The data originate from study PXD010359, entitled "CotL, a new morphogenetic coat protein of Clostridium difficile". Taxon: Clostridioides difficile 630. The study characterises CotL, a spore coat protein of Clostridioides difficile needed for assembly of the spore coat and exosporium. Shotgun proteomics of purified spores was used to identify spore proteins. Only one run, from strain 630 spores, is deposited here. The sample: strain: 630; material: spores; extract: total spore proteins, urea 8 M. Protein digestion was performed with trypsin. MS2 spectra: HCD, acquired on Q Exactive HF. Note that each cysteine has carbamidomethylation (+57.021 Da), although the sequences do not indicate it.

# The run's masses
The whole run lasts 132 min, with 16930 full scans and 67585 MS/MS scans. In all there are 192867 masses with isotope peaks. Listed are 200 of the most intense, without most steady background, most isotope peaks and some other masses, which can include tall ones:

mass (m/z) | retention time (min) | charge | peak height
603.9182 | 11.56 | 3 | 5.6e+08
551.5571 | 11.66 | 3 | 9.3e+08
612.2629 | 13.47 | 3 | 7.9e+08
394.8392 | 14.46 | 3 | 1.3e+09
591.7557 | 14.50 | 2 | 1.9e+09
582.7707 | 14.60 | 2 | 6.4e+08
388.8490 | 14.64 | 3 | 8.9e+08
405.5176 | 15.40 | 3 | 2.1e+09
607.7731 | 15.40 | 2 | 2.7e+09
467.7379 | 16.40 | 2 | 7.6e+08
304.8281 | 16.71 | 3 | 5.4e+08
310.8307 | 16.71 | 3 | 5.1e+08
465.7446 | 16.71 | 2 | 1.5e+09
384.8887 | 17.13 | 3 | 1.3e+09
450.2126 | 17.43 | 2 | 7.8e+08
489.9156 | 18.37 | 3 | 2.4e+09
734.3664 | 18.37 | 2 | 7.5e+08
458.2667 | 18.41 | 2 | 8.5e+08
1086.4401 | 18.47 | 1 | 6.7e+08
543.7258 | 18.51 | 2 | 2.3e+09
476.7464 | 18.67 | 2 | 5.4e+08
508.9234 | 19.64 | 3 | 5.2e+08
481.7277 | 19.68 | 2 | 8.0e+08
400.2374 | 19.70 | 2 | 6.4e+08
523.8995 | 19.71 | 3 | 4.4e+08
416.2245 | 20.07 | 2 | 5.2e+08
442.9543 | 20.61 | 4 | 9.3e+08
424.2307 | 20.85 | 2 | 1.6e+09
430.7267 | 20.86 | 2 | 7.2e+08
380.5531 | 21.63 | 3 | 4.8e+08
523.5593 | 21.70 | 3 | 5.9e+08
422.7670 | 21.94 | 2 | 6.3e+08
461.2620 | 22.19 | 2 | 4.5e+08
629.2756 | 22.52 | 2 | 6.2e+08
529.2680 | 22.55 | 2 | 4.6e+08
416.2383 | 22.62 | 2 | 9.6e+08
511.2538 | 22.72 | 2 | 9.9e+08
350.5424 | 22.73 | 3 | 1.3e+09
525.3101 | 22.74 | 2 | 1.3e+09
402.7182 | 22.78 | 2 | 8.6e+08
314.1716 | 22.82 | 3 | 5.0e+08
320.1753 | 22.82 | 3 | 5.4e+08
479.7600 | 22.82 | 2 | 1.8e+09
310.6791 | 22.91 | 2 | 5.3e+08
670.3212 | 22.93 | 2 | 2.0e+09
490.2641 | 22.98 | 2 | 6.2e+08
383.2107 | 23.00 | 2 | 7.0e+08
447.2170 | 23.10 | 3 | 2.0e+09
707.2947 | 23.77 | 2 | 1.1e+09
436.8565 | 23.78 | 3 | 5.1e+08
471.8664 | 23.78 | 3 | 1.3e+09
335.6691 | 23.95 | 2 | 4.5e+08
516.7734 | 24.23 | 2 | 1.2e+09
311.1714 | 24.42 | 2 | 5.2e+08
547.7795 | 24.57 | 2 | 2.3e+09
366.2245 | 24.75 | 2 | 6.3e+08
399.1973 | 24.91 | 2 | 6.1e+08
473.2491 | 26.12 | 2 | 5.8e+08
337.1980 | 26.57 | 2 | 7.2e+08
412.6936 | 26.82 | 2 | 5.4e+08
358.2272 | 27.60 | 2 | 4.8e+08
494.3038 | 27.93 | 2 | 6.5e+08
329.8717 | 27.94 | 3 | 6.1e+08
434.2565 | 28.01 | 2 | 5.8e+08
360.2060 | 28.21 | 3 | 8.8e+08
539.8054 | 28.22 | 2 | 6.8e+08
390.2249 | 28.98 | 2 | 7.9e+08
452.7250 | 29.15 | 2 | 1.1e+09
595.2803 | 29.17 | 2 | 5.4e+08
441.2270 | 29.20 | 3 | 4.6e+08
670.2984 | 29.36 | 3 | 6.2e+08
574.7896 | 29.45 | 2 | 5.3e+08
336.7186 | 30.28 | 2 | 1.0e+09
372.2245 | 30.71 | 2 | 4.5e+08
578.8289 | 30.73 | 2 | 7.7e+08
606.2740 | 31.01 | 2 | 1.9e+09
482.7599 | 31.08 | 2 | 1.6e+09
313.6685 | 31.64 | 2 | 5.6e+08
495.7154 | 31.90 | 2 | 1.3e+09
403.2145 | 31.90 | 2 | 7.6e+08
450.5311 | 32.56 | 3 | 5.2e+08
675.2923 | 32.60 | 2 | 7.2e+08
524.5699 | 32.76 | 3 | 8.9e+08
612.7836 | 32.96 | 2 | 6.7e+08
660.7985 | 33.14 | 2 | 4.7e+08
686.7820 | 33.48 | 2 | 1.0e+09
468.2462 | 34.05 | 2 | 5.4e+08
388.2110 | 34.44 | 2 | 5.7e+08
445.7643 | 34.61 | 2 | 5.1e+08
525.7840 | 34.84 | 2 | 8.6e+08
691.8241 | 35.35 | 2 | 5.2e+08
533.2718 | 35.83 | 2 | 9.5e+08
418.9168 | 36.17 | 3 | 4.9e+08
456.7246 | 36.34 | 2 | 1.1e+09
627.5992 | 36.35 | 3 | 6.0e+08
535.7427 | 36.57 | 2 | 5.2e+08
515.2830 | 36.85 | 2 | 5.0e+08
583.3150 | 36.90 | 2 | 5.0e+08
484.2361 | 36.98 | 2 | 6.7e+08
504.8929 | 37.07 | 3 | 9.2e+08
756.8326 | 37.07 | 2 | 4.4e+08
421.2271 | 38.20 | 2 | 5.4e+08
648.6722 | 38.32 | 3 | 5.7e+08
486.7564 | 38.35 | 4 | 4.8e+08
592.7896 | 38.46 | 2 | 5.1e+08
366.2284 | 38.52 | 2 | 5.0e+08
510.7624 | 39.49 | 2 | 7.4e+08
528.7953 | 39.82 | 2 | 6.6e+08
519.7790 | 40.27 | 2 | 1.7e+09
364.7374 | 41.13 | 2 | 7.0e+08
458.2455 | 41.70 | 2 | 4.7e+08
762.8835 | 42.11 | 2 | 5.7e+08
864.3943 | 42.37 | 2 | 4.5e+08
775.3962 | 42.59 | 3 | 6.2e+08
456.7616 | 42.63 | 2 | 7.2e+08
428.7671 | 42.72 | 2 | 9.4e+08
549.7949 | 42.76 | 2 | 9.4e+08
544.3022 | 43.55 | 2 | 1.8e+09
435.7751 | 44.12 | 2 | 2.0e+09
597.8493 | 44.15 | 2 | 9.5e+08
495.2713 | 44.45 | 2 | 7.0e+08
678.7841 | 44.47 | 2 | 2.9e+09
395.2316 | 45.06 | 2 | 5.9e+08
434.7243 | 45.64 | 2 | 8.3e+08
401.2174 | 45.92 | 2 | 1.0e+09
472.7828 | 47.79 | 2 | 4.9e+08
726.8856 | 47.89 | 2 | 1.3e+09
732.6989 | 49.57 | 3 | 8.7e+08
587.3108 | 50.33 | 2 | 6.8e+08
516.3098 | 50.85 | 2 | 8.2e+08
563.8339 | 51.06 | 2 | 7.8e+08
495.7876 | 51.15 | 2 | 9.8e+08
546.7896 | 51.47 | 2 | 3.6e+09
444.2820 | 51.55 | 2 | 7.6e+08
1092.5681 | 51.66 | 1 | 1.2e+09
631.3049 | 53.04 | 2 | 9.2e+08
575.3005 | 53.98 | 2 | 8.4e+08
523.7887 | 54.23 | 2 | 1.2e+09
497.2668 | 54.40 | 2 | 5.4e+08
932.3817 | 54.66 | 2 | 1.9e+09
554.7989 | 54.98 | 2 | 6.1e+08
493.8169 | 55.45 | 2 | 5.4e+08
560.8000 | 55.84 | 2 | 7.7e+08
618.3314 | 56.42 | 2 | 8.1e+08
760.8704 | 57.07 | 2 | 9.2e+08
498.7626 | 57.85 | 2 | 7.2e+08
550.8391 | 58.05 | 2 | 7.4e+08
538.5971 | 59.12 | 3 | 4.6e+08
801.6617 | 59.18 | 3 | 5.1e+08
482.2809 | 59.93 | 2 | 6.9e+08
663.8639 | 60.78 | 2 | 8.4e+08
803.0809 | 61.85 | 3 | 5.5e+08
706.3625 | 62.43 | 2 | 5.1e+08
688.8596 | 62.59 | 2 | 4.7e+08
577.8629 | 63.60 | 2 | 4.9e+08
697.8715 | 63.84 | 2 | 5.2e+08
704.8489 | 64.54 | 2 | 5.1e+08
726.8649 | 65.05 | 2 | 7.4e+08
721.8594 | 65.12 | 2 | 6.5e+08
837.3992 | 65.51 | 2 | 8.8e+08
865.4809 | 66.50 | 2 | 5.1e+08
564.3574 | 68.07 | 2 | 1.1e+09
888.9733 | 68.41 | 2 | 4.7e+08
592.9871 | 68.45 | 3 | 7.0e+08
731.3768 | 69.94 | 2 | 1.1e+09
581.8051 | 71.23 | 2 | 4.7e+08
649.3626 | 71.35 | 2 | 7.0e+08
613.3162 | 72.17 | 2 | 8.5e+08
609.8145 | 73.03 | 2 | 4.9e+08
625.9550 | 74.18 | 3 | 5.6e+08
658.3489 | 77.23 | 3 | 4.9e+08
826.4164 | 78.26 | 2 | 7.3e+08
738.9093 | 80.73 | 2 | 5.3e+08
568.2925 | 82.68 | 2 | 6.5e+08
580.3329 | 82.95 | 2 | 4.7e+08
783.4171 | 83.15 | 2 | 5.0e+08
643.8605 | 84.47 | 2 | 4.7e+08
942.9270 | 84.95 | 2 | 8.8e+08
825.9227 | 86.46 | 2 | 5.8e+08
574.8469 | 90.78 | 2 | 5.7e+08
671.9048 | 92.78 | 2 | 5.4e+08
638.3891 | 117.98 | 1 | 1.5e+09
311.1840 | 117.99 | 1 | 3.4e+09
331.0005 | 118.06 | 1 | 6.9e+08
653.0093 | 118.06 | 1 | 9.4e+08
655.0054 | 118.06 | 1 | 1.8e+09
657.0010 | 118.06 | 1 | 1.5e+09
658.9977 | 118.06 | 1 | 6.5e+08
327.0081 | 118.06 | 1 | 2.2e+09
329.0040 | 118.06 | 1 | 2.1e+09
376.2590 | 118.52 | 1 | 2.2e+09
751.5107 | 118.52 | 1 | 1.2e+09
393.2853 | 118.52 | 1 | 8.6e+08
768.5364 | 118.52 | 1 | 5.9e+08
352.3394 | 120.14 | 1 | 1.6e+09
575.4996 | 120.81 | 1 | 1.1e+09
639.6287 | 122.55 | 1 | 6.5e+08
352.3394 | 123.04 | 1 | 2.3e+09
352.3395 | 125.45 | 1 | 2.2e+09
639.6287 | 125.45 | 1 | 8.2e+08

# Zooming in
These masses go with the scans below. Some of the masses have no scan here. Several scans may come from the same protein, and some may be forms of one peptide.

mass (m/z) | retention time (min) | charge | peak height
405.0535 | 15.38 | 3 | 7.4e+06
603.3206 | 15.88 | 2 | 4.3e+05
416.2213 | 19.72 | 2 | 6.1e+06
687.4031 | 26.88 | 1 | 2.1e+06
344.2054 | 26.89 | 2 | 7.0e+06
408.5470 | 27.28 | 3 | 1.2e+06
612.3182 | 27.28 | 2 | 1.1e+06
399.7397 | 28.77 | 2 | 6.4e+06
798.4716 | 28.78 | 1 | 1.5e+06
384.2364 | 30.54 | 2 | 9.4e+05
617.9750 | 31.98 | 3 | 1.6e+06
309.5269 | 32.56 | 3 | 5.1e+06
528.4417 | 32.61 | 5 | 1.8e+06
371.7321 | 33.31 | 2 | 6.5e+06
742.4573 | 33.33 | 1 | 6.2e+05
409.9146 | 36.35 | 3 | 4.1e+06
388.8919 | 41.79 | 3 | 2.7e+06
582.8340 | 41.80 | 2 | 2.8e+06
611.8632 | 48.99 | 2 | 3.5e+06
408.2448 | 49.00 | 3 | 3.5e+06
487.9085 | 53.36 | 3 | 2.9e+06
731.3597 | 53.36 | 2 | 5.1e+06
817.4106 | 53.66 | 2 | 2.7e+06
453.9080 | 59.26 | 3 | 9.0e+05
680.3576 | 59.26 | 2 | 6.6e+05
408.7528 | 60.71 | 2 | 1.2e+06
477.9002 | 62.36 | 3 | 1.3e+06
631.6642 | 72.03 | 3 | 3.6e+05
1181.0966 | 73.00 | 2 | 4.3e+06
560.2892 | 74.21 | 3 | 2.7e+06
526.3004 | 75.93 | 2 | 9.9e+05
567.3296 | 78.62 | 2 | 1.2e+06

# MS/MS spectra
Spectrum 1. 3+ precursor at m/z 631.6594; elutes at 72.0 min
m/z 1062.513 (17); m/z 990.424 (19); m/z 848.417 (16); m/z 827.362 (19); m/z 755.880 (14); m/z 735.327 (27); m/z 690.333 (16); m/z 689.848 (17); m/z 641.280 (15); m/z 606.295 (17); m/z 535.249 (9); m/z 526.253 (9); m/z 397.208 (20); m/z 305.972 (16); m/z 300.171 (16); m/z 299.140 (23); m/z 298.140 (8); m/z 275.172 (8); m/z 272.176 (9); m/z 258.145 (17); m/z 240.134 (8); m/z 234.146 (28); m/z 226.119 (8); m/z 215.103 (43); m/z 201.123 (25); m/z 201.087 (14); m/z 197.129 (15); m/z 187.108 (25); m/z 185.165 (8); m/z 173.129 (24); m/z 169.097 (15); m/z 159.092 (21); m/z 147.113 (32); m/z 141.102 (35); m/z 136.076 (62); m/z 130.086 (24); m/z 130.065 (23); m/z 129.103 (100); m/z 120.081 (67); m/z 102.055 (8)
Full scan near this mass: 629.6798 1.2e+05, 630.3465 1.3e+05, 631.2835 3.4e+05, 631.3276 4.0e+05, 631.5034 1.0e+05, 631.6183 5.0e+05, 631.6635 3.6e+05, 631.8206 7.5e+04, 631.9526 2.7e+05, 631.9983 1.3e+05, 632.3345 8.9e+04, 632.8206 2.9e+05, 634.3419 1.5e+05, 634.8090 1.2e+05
Peptide call: VDVTVTSKDVIEAMEQK picked at isotope +1
Confidence: firm
Source protein: a variant or close relative of Transcriptional regulator, beta-lactams repressor (CD630_18100, Q187C2)
Fragment ions: 129.103 = y(1)-H2O; 215.103 = b(2); 147.113 = y(1); 735.327 = y(6); 187.108 = a(2); 130.086 = y(1)-NH3; 397.208 = b(4)-H2O; 606.295 = y(5); 1062.513 = y(9); 689.848 = y(12)++; 258.145 = y(2)-NH3; 848.417 = y(7); 535.249 = y(4); 102.055 = immonium E; 275.172 = y(2)

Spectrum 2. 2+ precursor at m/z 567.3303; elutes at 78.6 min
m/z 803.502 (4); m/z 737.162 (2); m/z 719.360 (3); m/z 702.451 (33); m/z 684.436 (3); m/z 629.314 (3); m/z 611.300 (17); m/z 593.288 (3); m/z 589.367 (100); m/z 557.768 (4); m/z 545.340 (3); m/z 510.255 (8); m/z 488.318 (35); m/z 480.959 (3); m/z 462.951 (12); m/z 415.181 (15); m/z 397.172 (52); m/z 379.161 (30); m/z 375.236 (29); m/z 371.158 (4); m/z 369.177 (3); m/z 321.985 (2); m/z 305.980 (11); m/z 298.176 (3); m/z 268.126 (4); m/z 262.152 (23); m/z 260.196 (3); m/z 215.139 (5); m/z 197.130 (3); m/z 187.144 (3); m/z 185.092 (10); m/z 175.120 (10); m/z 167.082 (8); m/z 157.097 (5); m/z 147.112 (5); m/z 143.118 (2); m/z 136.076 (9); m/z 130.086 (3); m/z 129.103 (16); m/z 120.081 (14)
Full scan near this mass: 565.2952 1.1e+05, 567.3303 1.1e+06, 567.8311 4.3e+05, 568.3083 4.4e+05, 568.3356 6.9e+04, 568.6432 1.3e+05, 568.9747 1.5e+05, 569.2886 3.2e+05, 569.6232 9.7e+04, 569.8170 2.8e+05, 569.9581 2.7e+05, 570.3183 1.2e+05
Peptide call: QTTTLTLLSR
Confidence: good
Source protein: Transcriptional regulator, beta-lactams repressor (CD630_18100, Q187C2)
Fragment ions: 589.367 = y(5); 488.318 = y(4); 702.451 = y(6); 375.236 = y(3); 262.152 = y(2); 415.181 = b(4)-NH3; 175.120 = y(1); 215.139 = int. TL; 803.502 = y(7); 187.144 = int. TL-CO; 629.314 = b(6)-NH3; 684.436 = y(6)-H2O; 197.130 = int. TL-H2O

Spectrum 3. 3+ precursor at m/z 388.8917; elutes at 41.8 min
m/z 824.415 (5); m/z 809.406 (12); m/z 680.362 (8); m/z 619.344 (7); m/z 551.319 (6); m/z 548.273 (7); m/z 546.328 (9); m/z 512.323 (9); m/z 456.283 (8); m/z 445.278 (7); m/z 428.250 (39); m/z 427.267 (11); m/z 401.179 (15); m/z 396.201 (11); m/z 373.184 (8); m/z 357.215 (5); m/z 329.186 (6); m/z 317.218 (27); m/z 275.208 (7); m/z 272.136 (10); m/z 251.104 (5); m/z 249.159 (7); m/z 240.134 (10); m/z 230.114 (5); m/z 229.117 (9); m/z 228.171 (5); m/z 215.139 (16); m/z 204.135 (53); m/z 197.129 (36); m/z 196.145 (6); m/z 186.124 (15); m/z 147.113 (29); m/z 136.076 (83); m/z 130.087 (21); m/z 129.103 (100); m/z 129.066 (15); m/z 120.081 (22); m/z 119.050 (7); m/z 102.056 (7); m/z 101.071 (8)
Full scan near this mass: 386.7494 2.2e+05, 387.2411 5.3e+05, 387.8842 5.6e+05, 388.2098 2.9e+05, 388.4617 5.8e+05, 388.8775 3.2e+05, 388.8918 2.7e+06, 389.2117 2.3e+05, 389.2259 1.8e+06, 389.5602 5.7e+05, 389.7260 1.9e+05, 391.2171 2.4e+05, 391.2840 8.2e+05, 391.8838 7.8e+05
Peptide call: VKIDYTQLGK
Confidence: firm
Source protein: YigZ family protein (CD630_07910, Q189Y5)
Fragment ions: 129.103 = y(1)-H2O; 136.076 = immonium Y; 204.135 = y(2); 428.250 = y(4)-NH3; 147.113 = y(1); 317.218 = y(3); 130.087 = y(1)-NH3; 186.124 = y(2)-H2O; 427.267 = y(4)-H2O; 229.117 = int. ID; 546.328 = y(5); 456.283 = b(4); 101.071 = immonium Q; 445.278 = y(4); 619.344 = b(5); 824.415 = y(7); 357.215 = int. KID; 228.171 = b(2); 230.114 = int. TQ

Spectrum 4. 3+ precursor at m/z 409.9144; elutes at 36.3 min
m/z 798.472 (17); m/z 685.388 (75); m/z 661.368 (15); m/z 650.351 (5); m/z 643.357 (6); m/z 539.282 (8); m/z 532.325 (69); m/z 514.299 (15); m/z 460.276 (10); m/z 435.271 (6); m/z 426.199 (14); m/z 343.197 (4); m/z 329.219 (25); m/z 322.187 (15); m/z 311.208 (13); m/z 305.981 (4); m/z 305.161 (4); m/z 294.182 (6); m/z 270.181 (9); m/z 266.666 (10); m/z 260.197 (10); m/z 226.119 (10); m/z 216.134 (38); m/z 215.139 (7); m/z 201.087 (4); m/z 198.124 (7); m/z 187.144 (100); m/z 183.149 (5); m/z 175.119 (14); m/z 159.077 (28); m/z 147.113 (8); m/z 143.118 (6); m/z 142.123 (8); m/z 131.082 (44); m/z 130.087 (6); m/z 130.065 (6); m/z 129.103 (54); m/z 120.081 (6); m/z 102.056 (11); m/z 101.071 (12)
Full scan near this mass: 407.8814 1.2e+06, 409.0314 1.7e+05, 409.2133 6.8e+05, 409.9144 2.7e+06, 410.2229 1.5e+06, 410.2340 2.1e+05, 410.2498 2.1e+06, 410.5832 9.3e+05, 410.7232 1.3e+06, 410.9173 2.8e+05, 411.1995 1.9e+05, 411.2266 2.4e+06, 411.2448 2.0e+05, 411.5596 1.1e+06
Peptide call: TISKIPQAELK
Confidence: firm
Source protein: Transcriptional regulator, beta-lactams repressor (CD630_18100, Q187C2)
Fragment ions: 187.144 = a(2); 685.388 = y(6); 129.103 = y(1)-H2O; 329.219 = int. ISK; 798.472 = y(7); 426.199 = int. PQAE; 311.208 = int. ISK-H2O; 101.071 = immonium Q; 102.056 = immonium E; 460.276 = y(4); 260.197 = y(2); 539.282 = int. PQAEL; 147.113 = y(1); 215.139 = b(2); 130.087 = y(1)-NH3; 343.197 = y(6)++

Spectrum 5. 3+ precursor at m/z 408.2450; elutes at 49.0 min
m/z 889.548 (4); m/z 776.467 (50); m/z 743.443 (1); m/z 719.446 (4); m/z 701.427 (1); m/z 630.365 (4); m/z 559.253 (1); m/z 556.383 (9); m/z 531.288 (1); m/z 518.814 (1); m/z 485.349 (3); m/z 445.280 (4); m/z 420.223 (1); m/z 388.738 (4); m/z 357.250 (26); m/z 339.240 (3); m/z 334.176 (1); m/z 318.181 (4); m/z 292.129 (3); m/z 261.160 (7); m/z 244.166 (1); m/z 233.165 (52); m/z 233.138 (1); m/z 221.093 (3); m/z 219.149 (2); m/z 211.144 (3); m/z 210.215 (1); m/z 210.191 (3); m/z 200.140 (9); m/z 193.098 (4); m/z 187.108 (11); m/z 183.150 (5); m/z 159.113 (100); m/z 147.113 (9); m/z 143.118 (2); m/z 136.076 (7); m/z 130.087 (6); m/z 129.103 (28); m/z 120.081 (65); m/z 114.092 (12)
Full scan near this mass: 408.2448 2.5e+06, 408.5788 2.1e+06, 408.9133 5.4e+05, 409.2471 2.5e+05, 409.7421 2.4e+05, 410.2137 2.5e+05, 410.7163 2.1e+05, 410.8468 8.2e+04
Peptide call: SVFIGYAKPIK
Confidence: firm
Source protein: YigZ family protein (CD630_07910, Q189Y5)
Fragment ions: 159.113 = a(2); 120.081 = immonium F; 233.165 = int. FI-CO; 776.467 = y(7); 129.103 = y(1)-H2O; 357.250 = y(3); 187.108 = b(2); 200.140 = int. AK; 147.113 = y(1); 556.383 = y(5); 136.076 = immonium Y; 261.160 = int. FI; 130.087 = y(1)-NH3; 183.150 = int. PI-CO; 193.098 = int. GY-CO; 388.738 = y(7)++; 889.548 = y(8); 445.280 = y(8)++; 719.446 = y(6); 318.181 = int. FIG; 221.093 = int. GY; 485.349 = y(4); 339.240 = y(3)-H2O; 292.129 = int. GYA; 211.144 = int. PI; 518.814 = y(9)++; 334.176 = b(3); 420.223 = int. GYAK

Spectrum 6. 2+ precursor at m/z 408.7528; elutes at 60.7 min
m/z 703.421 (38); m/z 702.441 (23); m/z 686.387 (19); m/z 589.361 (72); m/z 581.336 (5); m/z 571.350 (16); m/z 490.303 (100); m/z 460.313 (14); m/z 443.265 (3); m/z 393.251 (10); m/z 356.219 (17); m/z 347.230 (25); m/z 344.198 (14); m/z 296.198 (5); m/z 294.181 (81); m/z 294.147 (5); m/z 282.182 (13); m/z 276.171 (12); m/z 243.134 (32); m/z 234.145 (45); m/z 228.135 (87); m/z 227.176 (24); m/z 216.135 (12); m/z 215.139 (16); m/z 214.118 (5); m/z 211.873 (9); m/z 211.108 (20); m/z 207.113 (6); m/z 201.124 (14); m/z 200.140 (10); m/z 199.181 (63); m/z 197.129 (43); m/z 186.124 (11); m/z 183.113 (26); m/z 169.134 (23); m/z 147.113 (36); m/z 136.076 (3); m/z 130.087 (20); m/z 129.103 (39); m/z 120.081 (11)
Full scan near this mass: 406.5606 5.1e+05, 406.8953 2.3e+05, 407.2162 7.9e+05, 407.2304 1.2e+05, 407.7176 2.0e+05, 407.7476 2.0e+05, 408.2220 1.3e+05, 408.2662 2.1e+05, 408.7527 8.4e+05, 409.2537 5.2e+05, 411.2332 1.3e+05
Peptide call: LNVPVFK
Confidence: firm
Source protein: D-aminoacyl-tRNA deacylase (CD630_03530, Q18D87)
Fragment ions: 490.303 = y(4); 228.135 = b(2); 294.181 = y(2); 197.129 = int. VP; 129.103 = y(1)-H2O; 703.421 = y(6); 147.113 = y(1); 169.134 = int. VP-CO; 130.087 = y(1)-NH3; 211.108 = b(2)-NH3; 686.387 = y(6)-NH3; 344.198 = int. PVF; 276.171 = y(2)-H2O; 120.081 = immonium F; 186.124 = int. NV-CO; 200.140 = a(2); 393.251 = y(3); 296.198 = int. VPV; 214.118 = int. NV; 443.265 = int. VPVF

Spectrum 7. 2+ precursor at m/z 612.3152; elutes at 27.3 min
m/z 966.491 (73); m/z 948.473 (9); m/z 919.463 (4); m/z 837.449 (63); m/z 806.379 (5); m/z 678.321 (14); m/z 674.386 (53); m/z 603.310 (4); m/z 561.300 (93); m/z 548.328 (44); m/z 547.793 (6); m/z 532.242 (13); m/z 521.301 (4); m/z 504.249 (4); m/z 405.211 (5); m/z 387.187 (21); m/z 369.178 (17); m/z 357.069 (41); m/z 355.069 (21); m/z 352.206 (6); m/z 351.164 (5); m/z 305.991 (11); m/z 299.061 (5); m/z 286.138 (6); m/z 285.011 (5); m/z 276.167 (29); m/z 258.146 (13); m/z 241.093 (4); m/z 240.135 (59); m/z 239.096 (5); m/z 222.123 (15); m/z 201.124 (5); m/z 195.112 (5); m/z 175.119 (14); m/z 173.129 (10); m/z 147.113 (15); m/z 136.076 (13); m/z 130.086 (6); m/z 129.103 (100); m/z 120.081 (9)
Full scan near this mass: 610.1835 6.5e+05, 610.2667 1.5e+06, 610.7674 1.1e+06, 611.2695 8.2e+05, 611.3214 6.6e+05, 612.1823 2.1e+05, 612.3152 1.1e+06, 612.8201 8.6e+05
Peptide call: EKEYIGVETR
Confidence: firm
Source protein: a variant or close relative of Transcriptional regulator, beta-lactams repressor (CD630_18100, Q187C2)
Fragment ions: 561.300 = y(5); 966.491 = y(8); 837.449 = y(7); 240.135 = b(2)-H2O; 674.386 = y(6); 276.167 = y(2); 387.187 = b(3); 369.178 = b(3)-H2O; 175.119 = y(1); 532.242 = b(4)-H2O; 136.076 = immonium Y; 258.146 = b(2); 948.473 = b(8); 286.138 = int. GVE; 547.793 = y(9)++; 405.211 = y(3); 603.310 = parent-H2O++

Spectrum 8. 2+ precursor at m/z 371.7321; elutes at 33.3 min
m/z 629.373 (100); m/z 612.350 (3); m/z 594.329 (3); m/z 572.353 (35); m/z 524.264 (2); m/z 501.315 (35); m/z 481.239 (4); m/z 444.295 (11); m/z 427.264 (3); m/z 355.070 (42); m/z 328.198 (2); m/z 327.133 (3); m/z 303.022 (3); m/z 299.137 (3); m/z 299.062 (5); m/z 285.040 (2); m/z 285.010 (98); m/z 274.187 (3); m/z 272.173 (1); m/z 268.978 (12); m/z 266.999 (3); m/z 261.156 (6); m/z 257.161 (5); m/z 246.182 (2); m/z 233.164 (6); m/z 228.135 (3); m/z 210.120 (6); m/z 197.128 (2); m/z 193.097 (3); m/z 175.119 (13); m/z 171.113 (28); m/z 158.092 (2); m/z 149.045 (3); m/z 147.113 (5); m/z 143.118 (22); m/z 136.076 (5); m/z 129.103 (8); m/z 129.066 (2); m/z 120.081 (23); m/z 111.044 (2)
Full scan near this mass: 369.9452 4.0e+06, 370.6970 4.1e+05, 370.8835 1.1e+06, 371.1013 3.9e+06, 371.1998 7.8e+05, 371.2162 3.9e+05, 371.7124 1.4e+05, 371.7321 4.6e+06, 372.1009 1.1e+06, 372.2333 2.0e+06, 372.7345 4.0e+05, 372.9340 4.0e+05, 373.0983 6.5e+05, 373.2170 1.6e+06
Peptide call: LGAGGLVR
Confidence: firm
Source protein: YigZ family protein (CD630_07910, Q189Y5)
Fragment ions: 629.373 = y(7); 572.353 = y(6); 501.315 = y(5); 171.113 = b(2); 143.118 = a(2); 175.119 = y(1); 444.295 = y(4); 257.161 = y(2)-NH3; 228.135 = int. GGL; 274.187 = y(2); 612.350 = y(7)-NH3; 427.264 = y(4)-NH3; 158.092 = y(1)-NH3; 129.066 = int. GA

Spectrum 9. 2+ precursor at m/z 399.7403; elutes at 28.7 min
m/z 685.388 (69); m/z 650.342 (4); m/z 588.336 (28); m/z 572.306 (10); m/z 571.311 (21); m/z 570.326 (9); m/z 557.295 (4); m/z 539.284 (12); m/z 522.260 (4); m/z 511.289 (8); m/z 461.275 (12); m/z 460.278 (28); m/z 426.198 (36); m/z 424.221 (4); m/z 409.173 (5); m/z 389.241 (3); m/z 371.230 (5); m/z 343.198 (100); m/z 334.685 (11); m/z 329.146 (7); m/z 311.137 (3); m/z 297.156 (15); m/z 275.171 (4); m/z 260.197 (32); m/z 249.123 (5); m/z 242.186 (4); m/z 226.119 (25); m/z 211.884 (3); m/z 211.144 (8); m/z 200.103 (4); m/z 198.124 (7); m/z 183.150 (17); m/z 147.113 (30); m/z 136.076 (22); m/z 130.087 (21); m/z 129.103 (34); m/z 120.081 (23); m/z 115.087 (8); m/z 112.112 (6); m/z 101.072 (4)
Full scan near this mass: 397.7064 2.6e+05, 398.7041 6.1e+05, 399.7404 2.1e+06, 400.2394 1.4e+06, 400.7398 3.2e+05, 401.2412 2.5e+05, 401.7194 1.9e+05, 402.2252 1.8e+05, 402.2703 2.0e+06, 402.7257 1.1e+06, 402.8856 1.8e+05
Relative to scan 4, the neutral mass is about 429.26 Da lighter. Shared peaks include that scan's y(1), y(2), y(4), y(6) and y(6)++.
Peptide call: IPQAELK
Confidence: firm
Source protein: Transcriptional regulator, beta-lactams repressor (CD630_18100, Q187C2)
Fragment ions: 343.198 = y(6)++; 685.388 = y(6); 426.198 = int. PQAE; 129.103 = y(1)-H2O; 260.197 = y(2); 147.113 = y(1); 460.278 = y(4); 588.336 = y(5); 226.119 = int. PQ; 571.311 = y(5)-NH3; 130.087 = y(1)-NH3; 183.150 = a(2); 297.156 = int. PQA; 539.284 = b(5); 334.685 = y(6)-NH3++; 570.326 = y(5)-H2O; 211.144 = b(2); 511.289 = a(5); 198.124 = int. PQ-CO; 329.146 = int. QAE; 371.230 = y(3)-H2O; 522.260 = b(5)-NH3; 101.072 = immonium Q; 242.186 = y(2)-H2O; 200.103 = int. QA; 311.137 = int. QAE-H2O; 389.241 = y(3)

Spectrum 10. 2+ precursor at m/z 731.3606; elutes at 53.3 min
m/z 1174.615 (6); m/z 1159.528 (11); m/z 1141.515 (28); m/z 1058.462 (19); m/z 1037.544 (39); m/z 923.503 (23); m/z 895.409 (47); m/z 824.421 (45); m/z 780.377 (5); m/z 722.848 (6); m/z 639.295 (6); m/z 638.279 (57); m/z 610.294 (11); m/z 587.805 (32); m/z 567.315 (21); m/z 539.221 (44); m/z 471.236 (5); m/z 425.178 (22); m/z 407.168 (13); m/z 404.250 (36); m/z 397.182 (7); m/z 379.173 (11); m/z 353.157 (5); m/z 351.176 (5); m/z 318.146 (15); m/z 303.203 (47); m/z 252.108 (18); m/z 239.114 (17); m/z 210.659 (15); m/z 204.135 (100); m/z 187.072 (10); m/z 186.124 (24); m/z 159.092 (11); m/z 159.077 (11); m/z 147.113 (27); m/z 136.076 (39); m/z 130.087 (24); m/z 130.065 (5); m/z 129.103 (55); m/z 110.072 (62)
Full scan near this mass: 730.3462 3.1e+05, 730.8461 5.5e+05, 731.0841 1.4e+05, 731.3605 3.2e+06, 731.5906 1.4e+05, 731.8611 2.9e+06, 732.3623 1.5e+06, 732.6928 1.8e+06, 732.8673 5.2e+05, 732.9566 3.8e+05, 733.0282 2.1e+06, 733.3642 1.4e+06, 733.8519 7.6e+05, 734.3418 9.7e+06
Peptide call: DATHNVWAYTVGK
Confidence: firm
Source protein: YigZ family protein (CD630_07910, Q189Y5)
Fragment ions: 204.135 = y(2); 110.072 = immonium H; 129.103 = y(1)-H2O; 303.203 = y(3); 895.409 = b(8); 539.221 = b(5); 1037.544 = y(9); 136.076 = immonium Y; 404.250 = y(4); 587.805 = y(10)++; 1141.515 = b(10)-H2O; 147.113 = y(1); 130.087 = y(1)-NH3; 186.124 = y(2)-H2O; 923.503 = y(8); 425.178 = b(4); 567.315 = y(5); 1058.462 = b(9); 252.108 = int. HN; 239.114 = int. TH; 407.168 = b(4)-H2O; 159.077 = a(2); 1159.528 = b(10); 159.092 = immonium W; 187.072 = b(2); 397.182 = a(4); 722.848 = parent-NH3++; 353.157 = int. THN; 471.236 = int. NVWA; 351.176 = int. HNV

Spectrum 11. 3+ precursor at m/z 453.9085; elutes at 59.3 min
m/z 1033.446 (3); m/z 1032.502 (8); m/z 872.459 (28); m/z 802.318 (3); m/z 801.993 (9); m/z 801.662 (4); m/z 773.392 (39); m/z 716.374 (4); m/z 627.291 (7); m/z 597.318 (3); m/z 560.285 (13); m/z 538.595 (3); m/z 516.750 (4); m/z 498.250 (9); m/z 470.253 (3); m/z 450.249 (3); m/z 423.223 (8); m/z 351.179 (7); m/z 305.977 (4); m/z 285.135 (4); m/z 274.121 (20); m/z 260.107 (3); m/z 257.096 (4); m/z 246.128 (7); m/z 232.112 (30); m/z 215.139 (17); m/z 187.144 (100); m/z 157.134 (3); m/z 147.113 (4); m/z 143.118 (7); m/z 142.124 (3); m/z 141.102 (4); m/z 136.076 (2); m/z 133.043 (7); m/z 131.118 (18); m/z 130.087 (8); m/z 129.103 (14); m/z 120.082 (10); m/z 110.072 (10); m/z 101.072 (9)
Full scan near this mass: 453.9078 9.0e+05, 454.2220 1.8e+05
Peptide call: TLLCVGGVHFEK
Confidence: firm
Source protein: D-aminoacyl-tRNA deacylase (CD630_03530, Q18D87)
Fragment ions: 187.144 = a(2); 773.392 = y(7); 232.112 = int. CV-CO; 872.459 = y(8); 274.121 = int. LC; 215.139 = b(2); 129.103 = y(1)-H2O; 560.285 = y(4); 110.072 = immonium H; 120.082 = immonium F; 130.087 = y(1)-NH3; 423.223 = y(3); 1032.502 = y(9); 246.128 = int. LC-CO; 351.179 = int. GGVH; 133.043 = immonium C(cam); 716.374 = y(6); 147.113 = y(1); 516.750 = y(9)++; 285.135 = int. HF; 260.107 = int. CV

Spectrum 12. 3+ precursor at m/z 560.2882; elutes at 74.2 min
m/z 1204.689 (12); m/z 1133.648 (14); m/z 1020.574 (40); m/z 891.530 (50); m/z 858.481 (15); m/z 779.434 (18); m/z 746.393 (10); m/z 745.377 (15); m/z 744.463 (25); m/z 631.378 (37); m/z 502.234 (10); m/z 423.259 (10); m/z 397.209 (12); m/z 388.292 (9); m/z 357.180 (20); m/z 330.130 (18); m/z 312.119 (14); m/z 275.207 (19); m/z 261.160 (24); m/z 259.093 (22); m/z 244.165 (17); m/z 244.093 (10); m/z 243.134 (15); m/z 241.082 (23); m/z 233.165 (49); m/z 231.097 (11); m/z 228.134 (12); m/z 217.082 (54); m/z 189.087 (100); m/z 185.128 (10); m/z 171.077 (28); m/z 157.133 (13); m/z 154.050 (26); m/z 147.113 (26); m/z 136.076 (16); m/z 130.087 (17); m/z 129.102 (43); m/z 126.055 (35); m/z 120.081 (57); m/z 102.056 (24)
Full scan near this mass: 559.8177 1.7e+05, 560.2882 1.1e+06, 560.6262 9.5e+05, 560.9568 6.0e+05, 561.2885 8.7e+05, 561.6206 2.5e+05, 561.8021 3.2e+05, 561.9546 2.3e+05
Peptide call: SEEEALEFINEIKK
Confidence: firm
Source protein: YigZ family protein (CD630_07910, Q189Y5)
Fragment ions: 189.087 = a(2); 120.081 = immonium F; 217.082 = b(2); 891.530 = y(7); 233.165 = int. FI-CO; 129.102 = y(1)-H2O; 1020.574 = y(8); 631.378 = y(5); 147.113 = y(1); 744.463 = y(6); 102.056 = immonium E; 261.160 = int. FI; 241.082 = int. EE-H2O; 259.093 = int. EE; 275.207 = y(2); 330.130 = int. EEA; 130.087 = y(1)-NH3; 243.134 = int. LE; 312.119 = int. EEA-H2O; 1133.648 = y(9); 157.133 = int. AL-CO; 228.134 = int. IN; 1204.689 = y(10); 231.097 = int. EE-CO; 244.093 = int. NE; 185.128 = int. AL; 388.292 = y(3)

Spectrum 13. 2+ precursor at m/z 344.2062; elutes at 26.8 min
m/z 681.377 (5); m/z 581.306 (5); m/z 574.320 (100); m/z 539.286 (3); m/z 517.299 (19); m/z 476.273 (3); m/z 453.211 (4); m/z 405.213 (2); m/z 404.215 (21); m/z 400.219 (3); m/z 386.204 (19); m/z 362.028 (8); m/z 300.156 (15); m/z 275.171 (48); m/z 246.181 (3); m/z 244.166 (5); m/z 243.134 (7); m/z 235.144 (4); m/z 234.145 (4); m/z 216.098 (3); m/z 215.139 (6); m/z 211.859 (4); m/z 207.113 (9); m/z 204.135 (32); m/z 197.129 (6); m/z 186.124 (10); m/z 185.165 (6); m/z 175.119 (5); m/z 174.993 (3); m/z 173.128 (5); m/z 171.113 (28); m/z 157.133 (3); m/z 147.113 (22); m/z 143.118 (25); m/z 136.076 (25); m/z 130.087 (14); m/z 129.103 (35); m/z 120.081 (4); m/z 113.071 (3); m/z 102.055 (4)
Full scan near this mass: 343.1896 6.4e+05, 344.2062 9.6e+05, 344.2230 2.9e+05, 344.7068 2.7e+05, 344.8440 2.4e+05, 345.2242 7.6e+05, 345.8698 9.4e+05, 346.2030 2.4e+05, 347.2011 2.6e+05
Peptide call: LGLEAGK
Confidence: firm
Source protein: YigZ family protein (CD630_07910, Q189Y5)
Fragment ions: 574.320 = y(6); 275.171 = y(3); 129.103 = y(1)-H2O; 204.135 = y(2); 171.113 = b(2); 143.118 = a(2); 147.113 = y(1); 404.215 = y(4); 517.299 = y(5); 386.204 = y(4)-H2O; 300.156 = int. GLE; 130.087 = y(1)-NH3; 186.124 = y(2)-H2O; 243.134 = int. LE; 215.139 = int. LE-CO; 102.055 = immonium E

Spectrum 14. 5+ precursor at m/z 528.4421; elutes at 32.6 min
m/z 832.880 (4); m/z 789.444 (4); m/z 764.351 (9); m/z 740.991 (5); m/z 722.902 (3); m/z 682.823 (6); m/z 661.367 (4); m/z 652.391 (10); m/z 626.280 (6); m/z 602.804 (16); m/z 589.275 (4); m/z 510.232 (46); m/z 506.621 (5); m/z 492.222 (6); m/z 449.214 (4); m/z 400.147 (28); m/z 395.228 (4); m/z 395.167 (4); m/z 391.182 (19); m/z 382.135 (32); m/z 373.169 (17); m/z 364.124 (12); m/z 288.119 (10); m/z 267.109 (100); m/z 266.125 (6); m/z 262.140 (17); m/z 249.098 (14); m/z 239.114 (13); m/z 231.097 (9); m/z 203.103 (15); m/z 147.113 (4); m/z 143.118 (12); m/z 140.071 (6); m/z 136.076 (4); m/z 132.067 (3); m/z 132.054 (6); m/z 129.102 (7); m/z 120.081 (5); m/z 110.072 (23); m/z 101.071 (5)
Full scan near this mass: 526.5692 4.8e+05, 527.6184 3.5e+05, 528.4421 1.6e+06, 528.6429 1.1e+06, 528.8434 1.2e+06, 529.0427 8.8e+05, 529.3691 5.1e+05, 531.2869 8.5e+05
Peptide call: no reliable match

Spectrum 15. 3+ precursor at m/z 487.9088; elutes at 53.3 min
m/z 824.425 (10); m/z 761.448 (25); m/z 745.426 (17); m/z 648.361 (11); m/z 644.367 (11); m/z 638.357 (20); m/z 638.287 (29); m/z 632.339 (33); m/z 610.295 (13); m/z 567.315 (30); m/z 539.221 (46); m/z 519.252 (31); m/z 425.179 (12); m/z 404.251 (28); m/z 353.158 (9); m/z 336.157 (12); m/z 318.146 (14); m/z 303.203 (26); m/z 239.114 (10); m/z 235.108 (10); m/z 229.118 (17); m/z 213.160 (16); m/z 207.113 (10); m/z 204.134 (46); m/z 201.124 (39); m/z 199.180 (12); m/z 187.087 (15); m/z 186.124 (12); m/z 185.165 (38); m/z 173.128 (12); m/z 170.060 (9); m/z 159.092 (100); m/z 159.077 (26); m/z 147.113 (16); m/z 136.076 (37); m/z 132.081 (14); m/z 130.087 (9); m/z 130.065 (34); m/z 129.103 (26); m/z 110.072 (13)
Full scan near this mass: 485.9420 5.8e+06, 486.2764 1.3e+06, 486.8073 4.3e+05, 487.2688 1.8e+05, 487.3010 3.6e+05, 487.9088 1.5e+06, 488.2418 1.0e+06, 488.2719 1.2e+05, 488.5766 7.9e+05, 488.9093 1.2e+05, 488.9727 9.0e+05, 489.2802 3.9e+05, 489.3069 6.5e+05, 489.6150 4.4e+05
Same neutral mass as scan 10, in a different charge state and at about the same time. Shared peaks include scan 10's b(4), b(5), y(1), y(2), y(3), y(4) and y(5).
Peptide call: DATHNVWAYTVGK
Confidence: firm
Source protein: YigZ family protein (CD630_07910, Q189Y5)
Fragment ions: 159.092 = immonium W; 539.221 = b(5); 204.134 = y(2); 201.124 = int. TV; 136.076 = immonium Y; 567.315 = y(5); 638.287 = b(6); 404.251 = y(4); 129.103 = y(1)-H2O; 159.077 = a(2); 303.203 = y(3); 638.357 = y(6); 147.113 = y(1); 318.146 = int. AYT-H2O; 610.295 = a(6); 110.072 = immonium H; 336.157 = int. AYT; 186.124 = y(2)-H2O; 173.128 = int. TV-CO; 425.179 = b(4); 824.425 = y(7); 207.113 = int. AY-CO; 235.108 = int. AY; 239.114 = int. TH; 130.087 = y(1)-NH3; 353.158 = int. THN

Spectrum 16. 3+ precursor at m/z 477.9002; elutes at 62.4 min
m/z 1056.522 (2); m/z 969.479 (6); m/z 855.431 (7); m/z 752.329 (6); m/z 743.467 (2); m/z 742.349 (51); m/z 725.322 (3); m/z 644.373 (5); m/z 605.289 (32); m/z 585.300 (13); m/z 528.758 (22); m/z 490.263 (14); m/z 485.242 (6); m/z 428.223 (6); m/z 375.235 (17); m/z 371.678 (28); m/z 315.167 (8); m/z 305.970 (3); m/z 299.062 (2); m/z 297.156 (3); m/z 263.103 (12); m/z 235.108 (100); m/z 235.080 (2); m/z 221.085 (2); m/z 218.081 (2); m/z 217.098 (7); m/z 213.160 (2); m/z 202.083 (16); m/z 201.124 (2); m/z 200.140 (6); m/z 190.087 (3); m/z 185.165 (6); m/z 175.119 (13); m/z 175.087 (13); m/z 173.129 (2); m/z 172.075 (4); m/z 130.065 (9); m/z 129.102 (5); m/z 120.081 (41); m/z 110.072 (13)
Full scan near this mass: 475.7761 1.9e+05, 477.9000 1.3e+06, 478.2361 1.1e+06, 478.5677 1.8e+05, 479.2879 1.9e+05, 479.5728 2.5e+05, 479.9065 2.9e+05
Peptide call: DFLSNIHDDSLR
Confidence: firm
Source protein: a variant or close relative of Transcriptional regulator, beta-lactams repressor (CD630_18100, Q187C2)
Fragment ions: 235.108 = a(2); 742.349 = y(6); 120.081 = immonium F; 605.289 = y(5); 371.678 = y(6)++; 528.758 = y(9)++; 375.235 = y(3); 202.083 = int. SN; 490.263 = y(4); 175.119 = y(1); 585.300 = y(10)++; 110.072 = immonium H; 263.103 = b(2); 315.167 = int. LSN; 855.431 = y(7); 969.479 = y(8); 485.242 = y(8)++; 428.223 = y(7)++; 297.156 = int. LSN-H2O; 725.322 = y(6)-NH3; 201.124 = int. LS; 173.129 = int. LS-CO

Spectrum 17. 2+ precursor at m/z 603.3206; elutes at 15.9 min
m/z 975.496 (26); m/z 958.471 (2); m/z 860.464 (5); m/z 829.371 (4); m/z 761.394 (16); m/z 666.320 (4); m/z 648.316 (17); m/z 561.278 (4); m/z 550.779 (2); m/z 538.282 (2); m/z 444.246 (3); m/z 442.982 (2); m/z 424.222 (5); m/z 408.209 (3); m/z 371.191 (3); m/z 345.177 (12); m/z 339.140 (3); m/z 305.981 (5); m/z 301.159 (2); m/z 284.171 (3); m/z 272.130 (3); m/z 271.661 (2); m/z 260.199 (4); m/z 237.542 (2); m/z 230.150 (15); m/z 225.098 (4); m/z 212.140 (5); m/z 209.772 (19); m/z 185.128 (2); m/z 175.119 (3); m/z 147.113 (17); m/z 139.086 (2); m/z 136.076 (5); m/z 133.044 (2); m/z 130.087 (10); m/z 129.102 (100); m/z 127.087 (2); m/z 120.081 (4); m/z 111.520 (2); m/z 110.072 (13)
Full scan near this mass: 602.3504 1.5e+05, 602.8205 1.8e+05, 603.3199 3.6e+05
Peptide call: TKDVISHNYK picked at isotope +1
Confidence: firm
Source protein: D-aminoacyl-tRNA deacylase (CD630_03530, Q18D87)
Fragment ions: 129.102 = y(1)-H2O; 975.496 = y(8); 648.316 = y(5); 147.113 = y(1); 761.394 = y(6); 230.150 = b(2); 110.072 = immonium H; 345.177 = b(3); 130.087 = y(1)-NH3; 212.140 = b(2)-H2O; 860.464 = y(7); 424.222 = y(3); 136.076 = immonium Y; 561.278 = y(4); 225.098 = int. SH; 444.246 = b(4); 339.140 = int. SHN; 958.471 = y(8)-NH3

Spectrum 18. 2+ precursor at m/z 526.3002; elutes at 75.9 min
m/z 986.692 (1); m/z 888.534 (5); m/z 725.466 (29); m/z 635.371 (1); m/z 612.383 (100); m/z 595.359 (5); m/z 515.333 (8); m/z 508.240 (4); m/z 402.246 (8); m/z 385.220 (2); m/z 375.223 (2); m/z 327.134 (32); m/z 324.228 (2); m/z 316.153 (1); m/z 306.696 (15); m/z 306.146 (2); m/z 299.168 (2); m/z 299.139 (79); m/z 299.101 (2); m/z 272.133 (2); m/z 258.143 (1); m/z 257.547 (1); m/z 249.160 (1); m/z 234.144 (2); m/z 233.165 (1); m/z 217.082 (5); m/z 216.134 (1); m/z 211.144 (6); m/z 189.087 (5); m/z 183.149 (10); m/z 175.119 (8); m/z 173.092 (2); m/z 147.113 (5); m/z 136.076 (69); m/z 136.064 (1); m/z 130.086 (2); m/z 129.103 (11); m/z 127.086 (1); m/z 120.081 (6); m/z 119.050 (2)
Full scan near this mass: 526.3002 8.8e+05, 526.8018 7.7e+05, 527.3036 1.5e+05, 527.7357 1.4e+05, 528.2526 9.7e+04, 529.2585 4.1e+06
Peptide call: YYLPILNR
Confidence: firm
Source protein: D-aminoacyl-tRNA deacylase (CD630_03530, Q18D87)
Fragment ions: 612.383 = y(5); 299.139 = a(2); 136.076 = immonium Y; 327.134 = b(2); 725.466 = y(6); 306.696 = y(5)++; 183.149 = int. LP-CO; 175.119 = y(1); 515.333 = y(4); 402.246 = y(3); 211.144 = int. LP; 888.534 = y(7); 595.359 = y(5)-NH3; 385.220 = y(3)-NH3; 324.228 = int. LPI; 272.133 = y(2)-NH3

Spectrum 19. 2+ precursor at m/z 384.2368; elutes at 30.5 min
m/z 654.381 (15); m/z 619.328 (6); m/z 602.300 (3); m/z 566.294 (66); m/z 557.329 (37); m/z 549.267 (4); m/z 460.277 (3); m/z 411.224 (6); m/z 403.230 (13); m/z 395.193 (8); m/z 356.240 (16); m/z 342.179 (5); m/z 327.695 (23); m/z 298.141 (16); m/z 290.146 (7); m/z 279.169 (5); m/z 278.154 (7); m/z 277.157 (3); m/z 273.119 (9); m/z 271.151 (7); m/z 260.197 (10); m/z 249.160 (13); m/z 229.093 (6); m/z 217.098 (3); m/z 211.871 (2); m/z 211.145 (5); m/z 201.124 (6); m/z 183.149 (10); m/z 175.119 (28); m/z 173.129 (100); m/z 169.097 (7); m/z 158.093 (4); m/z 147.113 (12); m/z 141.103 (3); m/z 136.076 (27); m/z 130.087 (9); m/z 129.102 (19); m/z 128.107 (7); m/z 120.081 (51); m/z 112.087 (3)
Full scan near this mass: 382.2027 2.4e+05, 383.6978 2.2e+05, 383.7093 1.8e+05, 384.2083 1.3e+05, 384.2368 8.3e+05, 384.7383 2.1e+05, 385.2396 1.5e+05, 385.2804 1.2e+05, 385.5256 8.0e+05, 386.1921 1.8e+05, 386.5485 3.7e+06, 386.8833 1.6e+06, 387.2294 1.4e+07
Peptide call: IPPAELK
Confidence: firm
Source protein: a variant or close relative of Transcriptional regulator, beta-lactams repressor (CD630_18100, Q187C2)
Fragment ions: 557.329 = y(5); 327.695 = y(6)++; 129.102 = y(1)-H2O; 298.141 = int. PAE; 654.381 = y(6); 147.113 = y(1); 183.149 = a(2); 260.197 = y(2); 130.087 = y(1)-NH3; 395.193 = int. PPAE; 411.224 = int. PAEL; 211.145 = b(2); 279.169 = y(5)++; 460.277 = y(4)

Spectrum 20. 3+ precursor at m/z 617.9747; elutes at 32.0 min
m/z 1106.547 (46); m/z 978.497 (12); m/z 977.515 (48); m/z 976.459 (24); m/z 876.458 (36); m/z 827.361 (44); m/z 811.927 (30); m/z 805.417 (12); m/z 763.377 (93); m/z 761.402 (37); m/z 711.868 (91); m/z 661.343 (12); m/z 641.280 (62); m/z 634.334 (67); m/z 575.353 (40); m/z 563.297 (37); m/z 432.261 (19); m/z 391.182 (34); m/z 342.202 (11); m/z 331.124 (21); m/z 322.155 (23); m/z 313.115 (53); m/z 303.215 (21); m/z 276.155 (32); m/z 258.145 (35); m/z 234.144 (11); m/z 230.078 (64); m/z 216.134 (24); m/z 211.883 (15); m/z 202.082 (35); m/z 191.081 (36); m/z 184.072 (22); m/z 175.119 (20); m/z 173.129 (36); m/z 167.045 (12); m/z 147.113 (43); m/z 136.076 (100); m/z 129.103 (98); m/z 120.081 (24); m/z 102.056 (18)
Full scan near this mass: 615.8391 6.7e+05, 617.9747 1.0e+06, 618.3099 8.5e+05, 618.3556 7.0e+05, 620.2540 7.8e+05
Peptide call: NDTVTSKETIEAMERK
Confidence: firm
Source protein: Transcriptional regulator, beta-lactams repressor (CD630_18100, Q187C2)
Fragment ions: 129.103 = y(1)-H2O; 763.377 = y(6); 711.868 = y(12)++; 634.334 = y(5); 230.078 = b(2); 313.115 = b(3)-H2O; 977.515 = y(8); 1106.547 = y(9); 147.113 = y(1); 563.297 = y(4); 761.402 = y(13)++; 876.458 = y(7); 202.082 = a(2); 258.145 = int. KE; 811.927 = y(14)++; 216.134 = int. SK; 976.459 = b(9); 331.124 = b(3); 303.215 = y(2); 432.261 = y(3); 102.056 = immonium E; 661.343 = y(11)++

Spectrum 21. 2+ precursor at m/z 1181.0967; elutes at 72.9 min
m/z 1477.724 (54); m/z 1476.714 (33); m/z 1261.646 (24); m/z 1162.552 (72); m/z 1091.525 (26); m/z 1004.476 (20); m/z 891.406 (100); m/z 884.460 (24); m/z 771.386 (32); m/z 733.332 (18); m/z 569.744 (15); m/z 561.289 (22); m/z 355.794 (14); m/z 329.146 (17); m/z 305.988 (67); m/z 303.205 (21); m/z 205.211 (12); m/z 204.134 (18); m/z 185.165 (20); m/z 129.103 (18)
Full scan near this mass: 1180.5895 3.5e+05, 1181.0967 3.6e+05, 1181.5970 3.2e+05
Peptide call: no reliable match

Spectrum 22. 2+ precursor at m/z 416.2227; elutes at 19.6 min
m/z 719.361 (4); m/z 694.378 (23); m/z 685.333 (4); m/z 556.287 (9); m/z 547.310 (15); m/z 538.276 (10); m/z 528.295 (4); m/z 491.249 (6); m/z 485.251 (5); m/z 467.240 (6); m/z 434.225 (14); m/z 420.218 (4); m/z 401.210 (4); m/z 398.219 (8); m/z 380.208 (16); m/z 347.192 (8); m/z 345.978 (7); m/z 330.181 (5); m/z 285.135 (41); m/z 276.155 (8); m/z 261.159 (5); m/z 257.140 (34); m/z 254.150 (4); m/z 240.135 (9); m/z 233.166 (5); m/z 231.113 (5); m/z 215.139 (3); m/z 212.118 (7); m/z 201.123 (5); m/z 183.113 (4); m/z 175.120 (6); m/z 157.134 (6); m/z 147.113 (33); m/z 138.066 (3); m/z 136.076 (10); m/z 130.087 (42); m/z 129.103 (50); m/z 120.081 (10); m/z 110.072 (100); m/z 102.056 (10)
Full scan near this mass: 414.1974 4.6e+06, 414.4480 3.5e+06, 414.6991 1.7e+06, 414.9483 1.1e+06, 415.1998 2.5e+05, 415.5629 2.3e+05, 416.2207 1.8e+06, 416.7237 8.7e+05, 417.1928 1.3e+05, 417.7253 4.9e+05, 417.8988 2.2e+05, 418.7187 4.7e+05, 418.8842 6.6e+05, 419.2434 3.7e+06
Peptide call: HFLSAEK
Confidence: firm
Source protein: Transcriptional regulator, beta-lactams repressor (CD630_18100, Q187C2)
Fragment ions: 110.072 = immonium H; 129.103 = y(1)-H2O; 130.087 = y(1)-NH3; 285.135 = b(2); 257.140 = a(2); 147.113 = y(1); 694.378 = y(6); 380.208 = b(3)-H2O; 547.310 = y(5); 434.225 = y(4); 120.081 = immonium F; 102.056 = immonium E; 538.276 = b(5)-H2O; 556.287 = b(5); 276.155 = y(2); 347.192 = y(3); 398.219 = b(3); 467.240 = b(4)-H2O; 261.159 = int. FL; 201.123 = int. LS; 485.251 = b(4); 233.166 = int. FL-CO; 183.113 = int. LS-H2O; 528.295 = a(5); 685.333 = b(6)

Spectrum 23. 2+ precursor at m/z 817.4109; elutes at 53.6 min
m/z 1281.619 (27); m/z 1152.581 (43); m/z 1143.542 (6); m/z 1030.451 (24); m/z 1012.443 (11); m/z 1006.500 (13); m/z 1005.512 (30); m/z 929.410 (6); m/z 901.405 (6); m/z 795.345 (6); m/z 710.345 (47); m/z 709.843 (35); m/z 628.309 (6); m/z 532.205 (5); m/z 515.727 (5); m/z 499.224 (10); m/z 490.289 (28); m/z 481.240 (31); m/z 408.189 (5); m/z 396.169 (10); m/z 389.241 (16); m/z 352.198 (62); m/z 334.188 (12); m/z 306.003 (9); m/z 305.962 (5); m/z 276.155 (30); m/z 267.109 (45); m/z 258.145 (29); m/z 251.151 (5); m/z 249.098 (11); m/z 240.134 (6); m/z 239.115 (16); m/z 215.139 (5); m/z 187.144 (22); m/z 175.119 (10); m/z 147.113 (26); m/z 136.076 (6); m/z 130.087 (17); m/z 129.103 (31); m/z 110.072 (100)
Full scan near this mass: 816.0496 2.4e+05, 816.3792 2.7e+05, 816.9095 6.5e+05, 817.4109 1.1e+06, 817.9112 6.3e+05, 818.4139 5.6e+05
Peptide call: TLHEFGTDEITIEK picked at isotope +1
Confidence: firm
Source protein: YigZ family protein (CD630_07910, Q189Y5)
Fragment ions: 110.072 = immonium H; 352.198 = b(3); 710.345 = y(12)++ isotope; 267.109 = int. HE; 1152.581 = y(10); 709.843 = y(12)++; 481.240 = b(4); 129.103 = y(1)-H2O; 276.155 = y(2); 1005.512 = y(9); 258.145 = y(2)-H2O; 490.289 = y(4); 1281.619 = y(11); 147.113 = y(1); 1030.451 = b(9); 187.144 = a(2); 130.087 = y(1)-NH3; 239.115 = int. HE-CO; 389.241 = y(3); 334.188 = b(3)-H2O; 1012.443 = b(9)-H2O; 249.098 = int. HE-H2O; 1143.542 = b(10); 901.405 = b(8); 628.309 = b(5); 515.727 = b(9)++; 251.151 = int. LH; 215.139 = b(2)

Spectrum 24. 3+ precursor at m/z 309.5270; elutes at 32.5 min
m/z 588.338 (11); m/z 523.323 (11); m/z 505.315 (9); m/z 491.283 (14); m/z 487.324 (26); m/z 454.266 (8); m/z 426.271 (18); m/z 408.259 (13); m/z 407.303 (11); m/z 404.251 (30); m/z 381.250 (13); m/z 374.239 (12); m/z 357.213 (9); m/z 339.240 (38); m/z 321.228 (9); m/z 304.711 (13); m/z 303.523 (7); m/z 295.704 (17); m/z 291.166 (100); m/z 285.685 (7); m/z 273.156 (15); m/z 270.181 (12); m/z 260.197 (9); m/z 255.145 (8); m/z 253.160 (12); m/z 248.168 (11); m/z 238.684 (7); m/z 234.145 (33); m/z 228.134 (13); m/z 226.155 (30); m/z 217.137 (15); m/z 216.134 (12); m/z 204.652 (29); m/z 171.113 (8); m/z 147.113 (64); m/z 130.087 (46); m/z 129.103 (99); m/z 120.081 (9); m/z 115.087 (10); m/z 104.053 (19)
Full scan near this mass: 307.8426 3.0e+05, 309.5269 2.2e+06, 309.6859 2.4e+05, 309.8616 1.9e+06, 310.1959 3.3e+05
Peptide call: KIPQAELK
Confidence: tentative
Source protein: Transcriptional regulator, beta-lactams repressor (CD630_18100, Q187C2), if the peptide is right
Fragment ions: 129.103 = y(1)-H2O; 147.113 = y(1); 130.087 = y(1)-NH3; 339.240 = b(3); 588.338 = y(5); 321.228 = b(3)-H2O; 260.197 = y(2); 303.523 = parent-H2O+++

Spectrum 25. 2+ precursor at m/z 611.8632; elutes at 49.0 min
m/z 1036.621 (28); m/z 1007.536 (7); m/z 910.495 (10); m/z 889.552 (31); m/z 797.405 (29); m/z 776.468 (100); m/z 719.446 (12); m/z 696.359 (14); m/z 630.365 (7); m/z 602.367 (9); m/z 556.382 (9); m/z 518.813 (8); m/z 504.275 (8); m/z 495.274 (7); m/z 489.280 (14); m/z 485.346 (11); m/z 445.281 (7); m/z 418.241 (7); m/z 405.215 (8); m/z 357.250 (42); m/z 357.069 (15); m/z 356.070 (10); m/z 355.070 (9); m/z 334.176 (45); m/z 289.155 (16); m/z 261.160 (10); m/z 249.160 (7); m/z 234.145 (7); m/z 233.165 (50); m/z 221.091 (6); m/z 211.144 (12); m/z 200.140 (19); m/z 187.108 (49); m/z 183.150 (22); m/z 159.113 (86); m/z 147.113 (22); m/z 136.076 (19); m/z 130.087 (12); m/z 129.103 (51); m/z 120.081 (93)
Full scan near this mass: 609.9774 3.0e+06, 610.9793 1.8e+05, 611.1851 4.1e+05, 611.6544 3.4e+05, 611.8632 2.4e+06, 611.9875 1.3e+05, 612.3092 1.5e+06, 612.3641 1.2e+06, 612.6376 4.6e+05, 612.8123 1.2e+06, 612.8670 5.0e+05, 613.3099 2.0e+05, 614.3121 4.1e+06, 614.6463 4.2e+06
Same neutral mass as scan 5, at another charge and at about the same time. Recurring here: that scan's y(3), y(4), y(5), y(6), y(7), y(8), y(8)++ and y(9)++.
Peptide call: SVFIGYAKPIK
Confidence: firm
Source protein: YigZ family protein (CD630_07910, Q189Y5)
Fragment ions: 776.468 = y(7); 120.081 = immonium F; 159.113 = a(2); 129.103 = y(1)-H2O; 233.165 = int. FI-CO; 187.108 = b(2); 334.176 = b(3); 357.250 = y(3); 889.552 = y(8); 1036.621 = y(9); 147.113 = y(1); 183.150 = int. PI-CO; 136.076 = immonium Y; 200.140 = int. AK; 130.087 = y(1)-NH3; 719.446 = y(6); 211.144 = int. PI; 485.346 = y(4); 261.160 = int. FI; 556.382 = y(5); 518.813 = y(9)++; 405.215 = int. IGYA; 445.281 = y(8)++; 221.091 = int. GY

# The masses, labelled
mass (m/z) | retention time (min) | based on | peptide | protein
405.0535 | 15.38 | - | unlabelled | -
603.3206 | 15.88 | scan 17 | TKDVISHNYK picked at isotope +1 | D-aminoacyl-tRNA deacylase (Q18D87)
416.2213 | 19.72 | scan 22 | HFLSAEK | Transcriptional regulator, beta-lactams repressor (Q187C2)
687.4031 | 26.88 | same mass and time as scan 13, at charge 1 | LGLEAGK | YigZ family protein (Q189Y5)
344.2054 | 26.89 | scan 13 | LGLEAGK | YigZ family protein (Q189Y5)
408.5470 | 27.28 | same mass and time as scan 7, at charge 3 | EKEYIGVETR | a variant or close relative of Transcriptional regulator, beta-lactams repressor (Q187C2)
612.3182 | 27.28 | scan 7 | EKEYIGVETR | a variant or close relative of Transcriptional regulator, beta-lactams repressor (Q187C2)
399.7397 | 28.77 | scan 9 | IPQAELK | Transcriptional regulator, beta-lactams repressor (Q187C2)
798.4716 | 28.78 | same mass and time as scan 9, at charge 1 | IPQAELK | Transcriptional regulator, beta-lactams repressor (Q187C2)
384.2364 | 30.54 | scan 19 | IPPAELK | a variant or close relative of Transcriptional regulator, beta-lactams repressor (Q187C2)
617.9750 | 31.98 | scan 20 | NDTVTSKETIEAMERK | Transcriptional regulator, beta-lactams repressor (Q187C2)
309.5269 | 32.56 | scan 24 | KIPQAELK (only a guess) | Transcriptional regulator, beta-lactams repressor (Q187C2), if the peptide is right
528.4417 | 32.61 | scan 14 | unlabelled | -
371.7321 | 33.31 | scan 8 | LGAGGLVR | YigZ family protein (Q189Y5)
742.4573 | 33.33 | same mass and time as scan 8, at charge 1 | LGAGGLVR | YigZ family protein (Q189Y5)
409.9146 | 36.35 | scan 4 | TISKIPQAELK | Transcriptional regulator, beta-lactams repressor (Q187C2)
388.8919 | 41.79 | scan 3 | VKIDYTQLGK | YigZ family protein (Q189Y5)
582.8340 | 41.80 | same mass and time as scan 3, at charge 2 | VKIDYTQLGK | YigZ family protein (Q189Y5)
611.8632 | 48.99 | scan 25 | SVFIGYAKPIK | YigZ family protein (Q189Y5)
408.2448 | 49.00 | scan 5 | SVFIGYAKPIK | YigZ family protein (Q189Y5)
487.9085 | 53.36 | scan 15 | DATHNVWAYTVGK | YigZ family protein (Q189Y5)
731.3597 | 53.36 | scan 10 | DATHNVWAYTVGK | YigZ family protein (Q189Y5)
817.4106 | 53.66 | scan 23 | TLHEFGTDEITIEK picked at isotope +1 | YigZ family protein (Q189Y5)
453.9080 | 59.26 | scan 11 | TLLCVGGVHFEK | D-aminoacyl-tRNA deacylase (Q18D87)
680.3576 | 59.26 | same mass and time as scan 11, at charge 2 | TLLCVGGVHFEK | D-aminoacyl-tRNA deacylase (Q18D87)
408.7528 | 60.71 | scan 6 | LNVPVFK | D-aminoacyl-tRNA deacylase (Q18D87)
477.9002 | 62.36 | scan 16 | DFLSNIHDDSLR | a variant or close relative of Transcriptional regulator, beta-lactams repressor (Q187C2)
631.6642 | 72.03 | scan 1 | VDVTVTSKDVIEAMEQK picked at isotope +1 | a variant or close relative of Transcriptional regulator, beta-lactams repressor (Q187C2)
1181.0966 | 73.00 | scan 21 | unlabelled | -
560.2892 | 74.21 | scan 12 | SEEEALEFINEIKK | YigZ family protein (Q189Y5)
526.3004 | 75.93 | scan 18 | YYLPILNR | D-aminoacyl-tRNA deacylase (Q18D87)
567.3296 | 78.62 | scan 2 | QTTTLTLLSR | Transcriptional regulator, beta-lactams repressor (Q187C2)

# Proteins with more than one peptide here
- Scans 1, 2, 4, 7, 9, 16, 19, 20 and 22: 9 peptides of Transcriptional regulator, beta-lactams repressor (CD630_18100, Q187C2) or of its close relatives. Scan 24 may belong here too.
- Scans 3, 5, 8, 10, 12, 13, 15, 23 and 25: 7 peptides of YigZ family protein (CD630_07910, Q189Y5). These scans cover residues 6-44, 48-60, 106-113, 121-127 and 139-148 of its 214 residues.
- Scans 6, 11, 17 and 18: 4 peptides of D-aminoacyl-tRNA deacylase (CD630_03530, Q18D87). These scans cover residues 61-78, 207-218 and 291-297 of its 310 residues.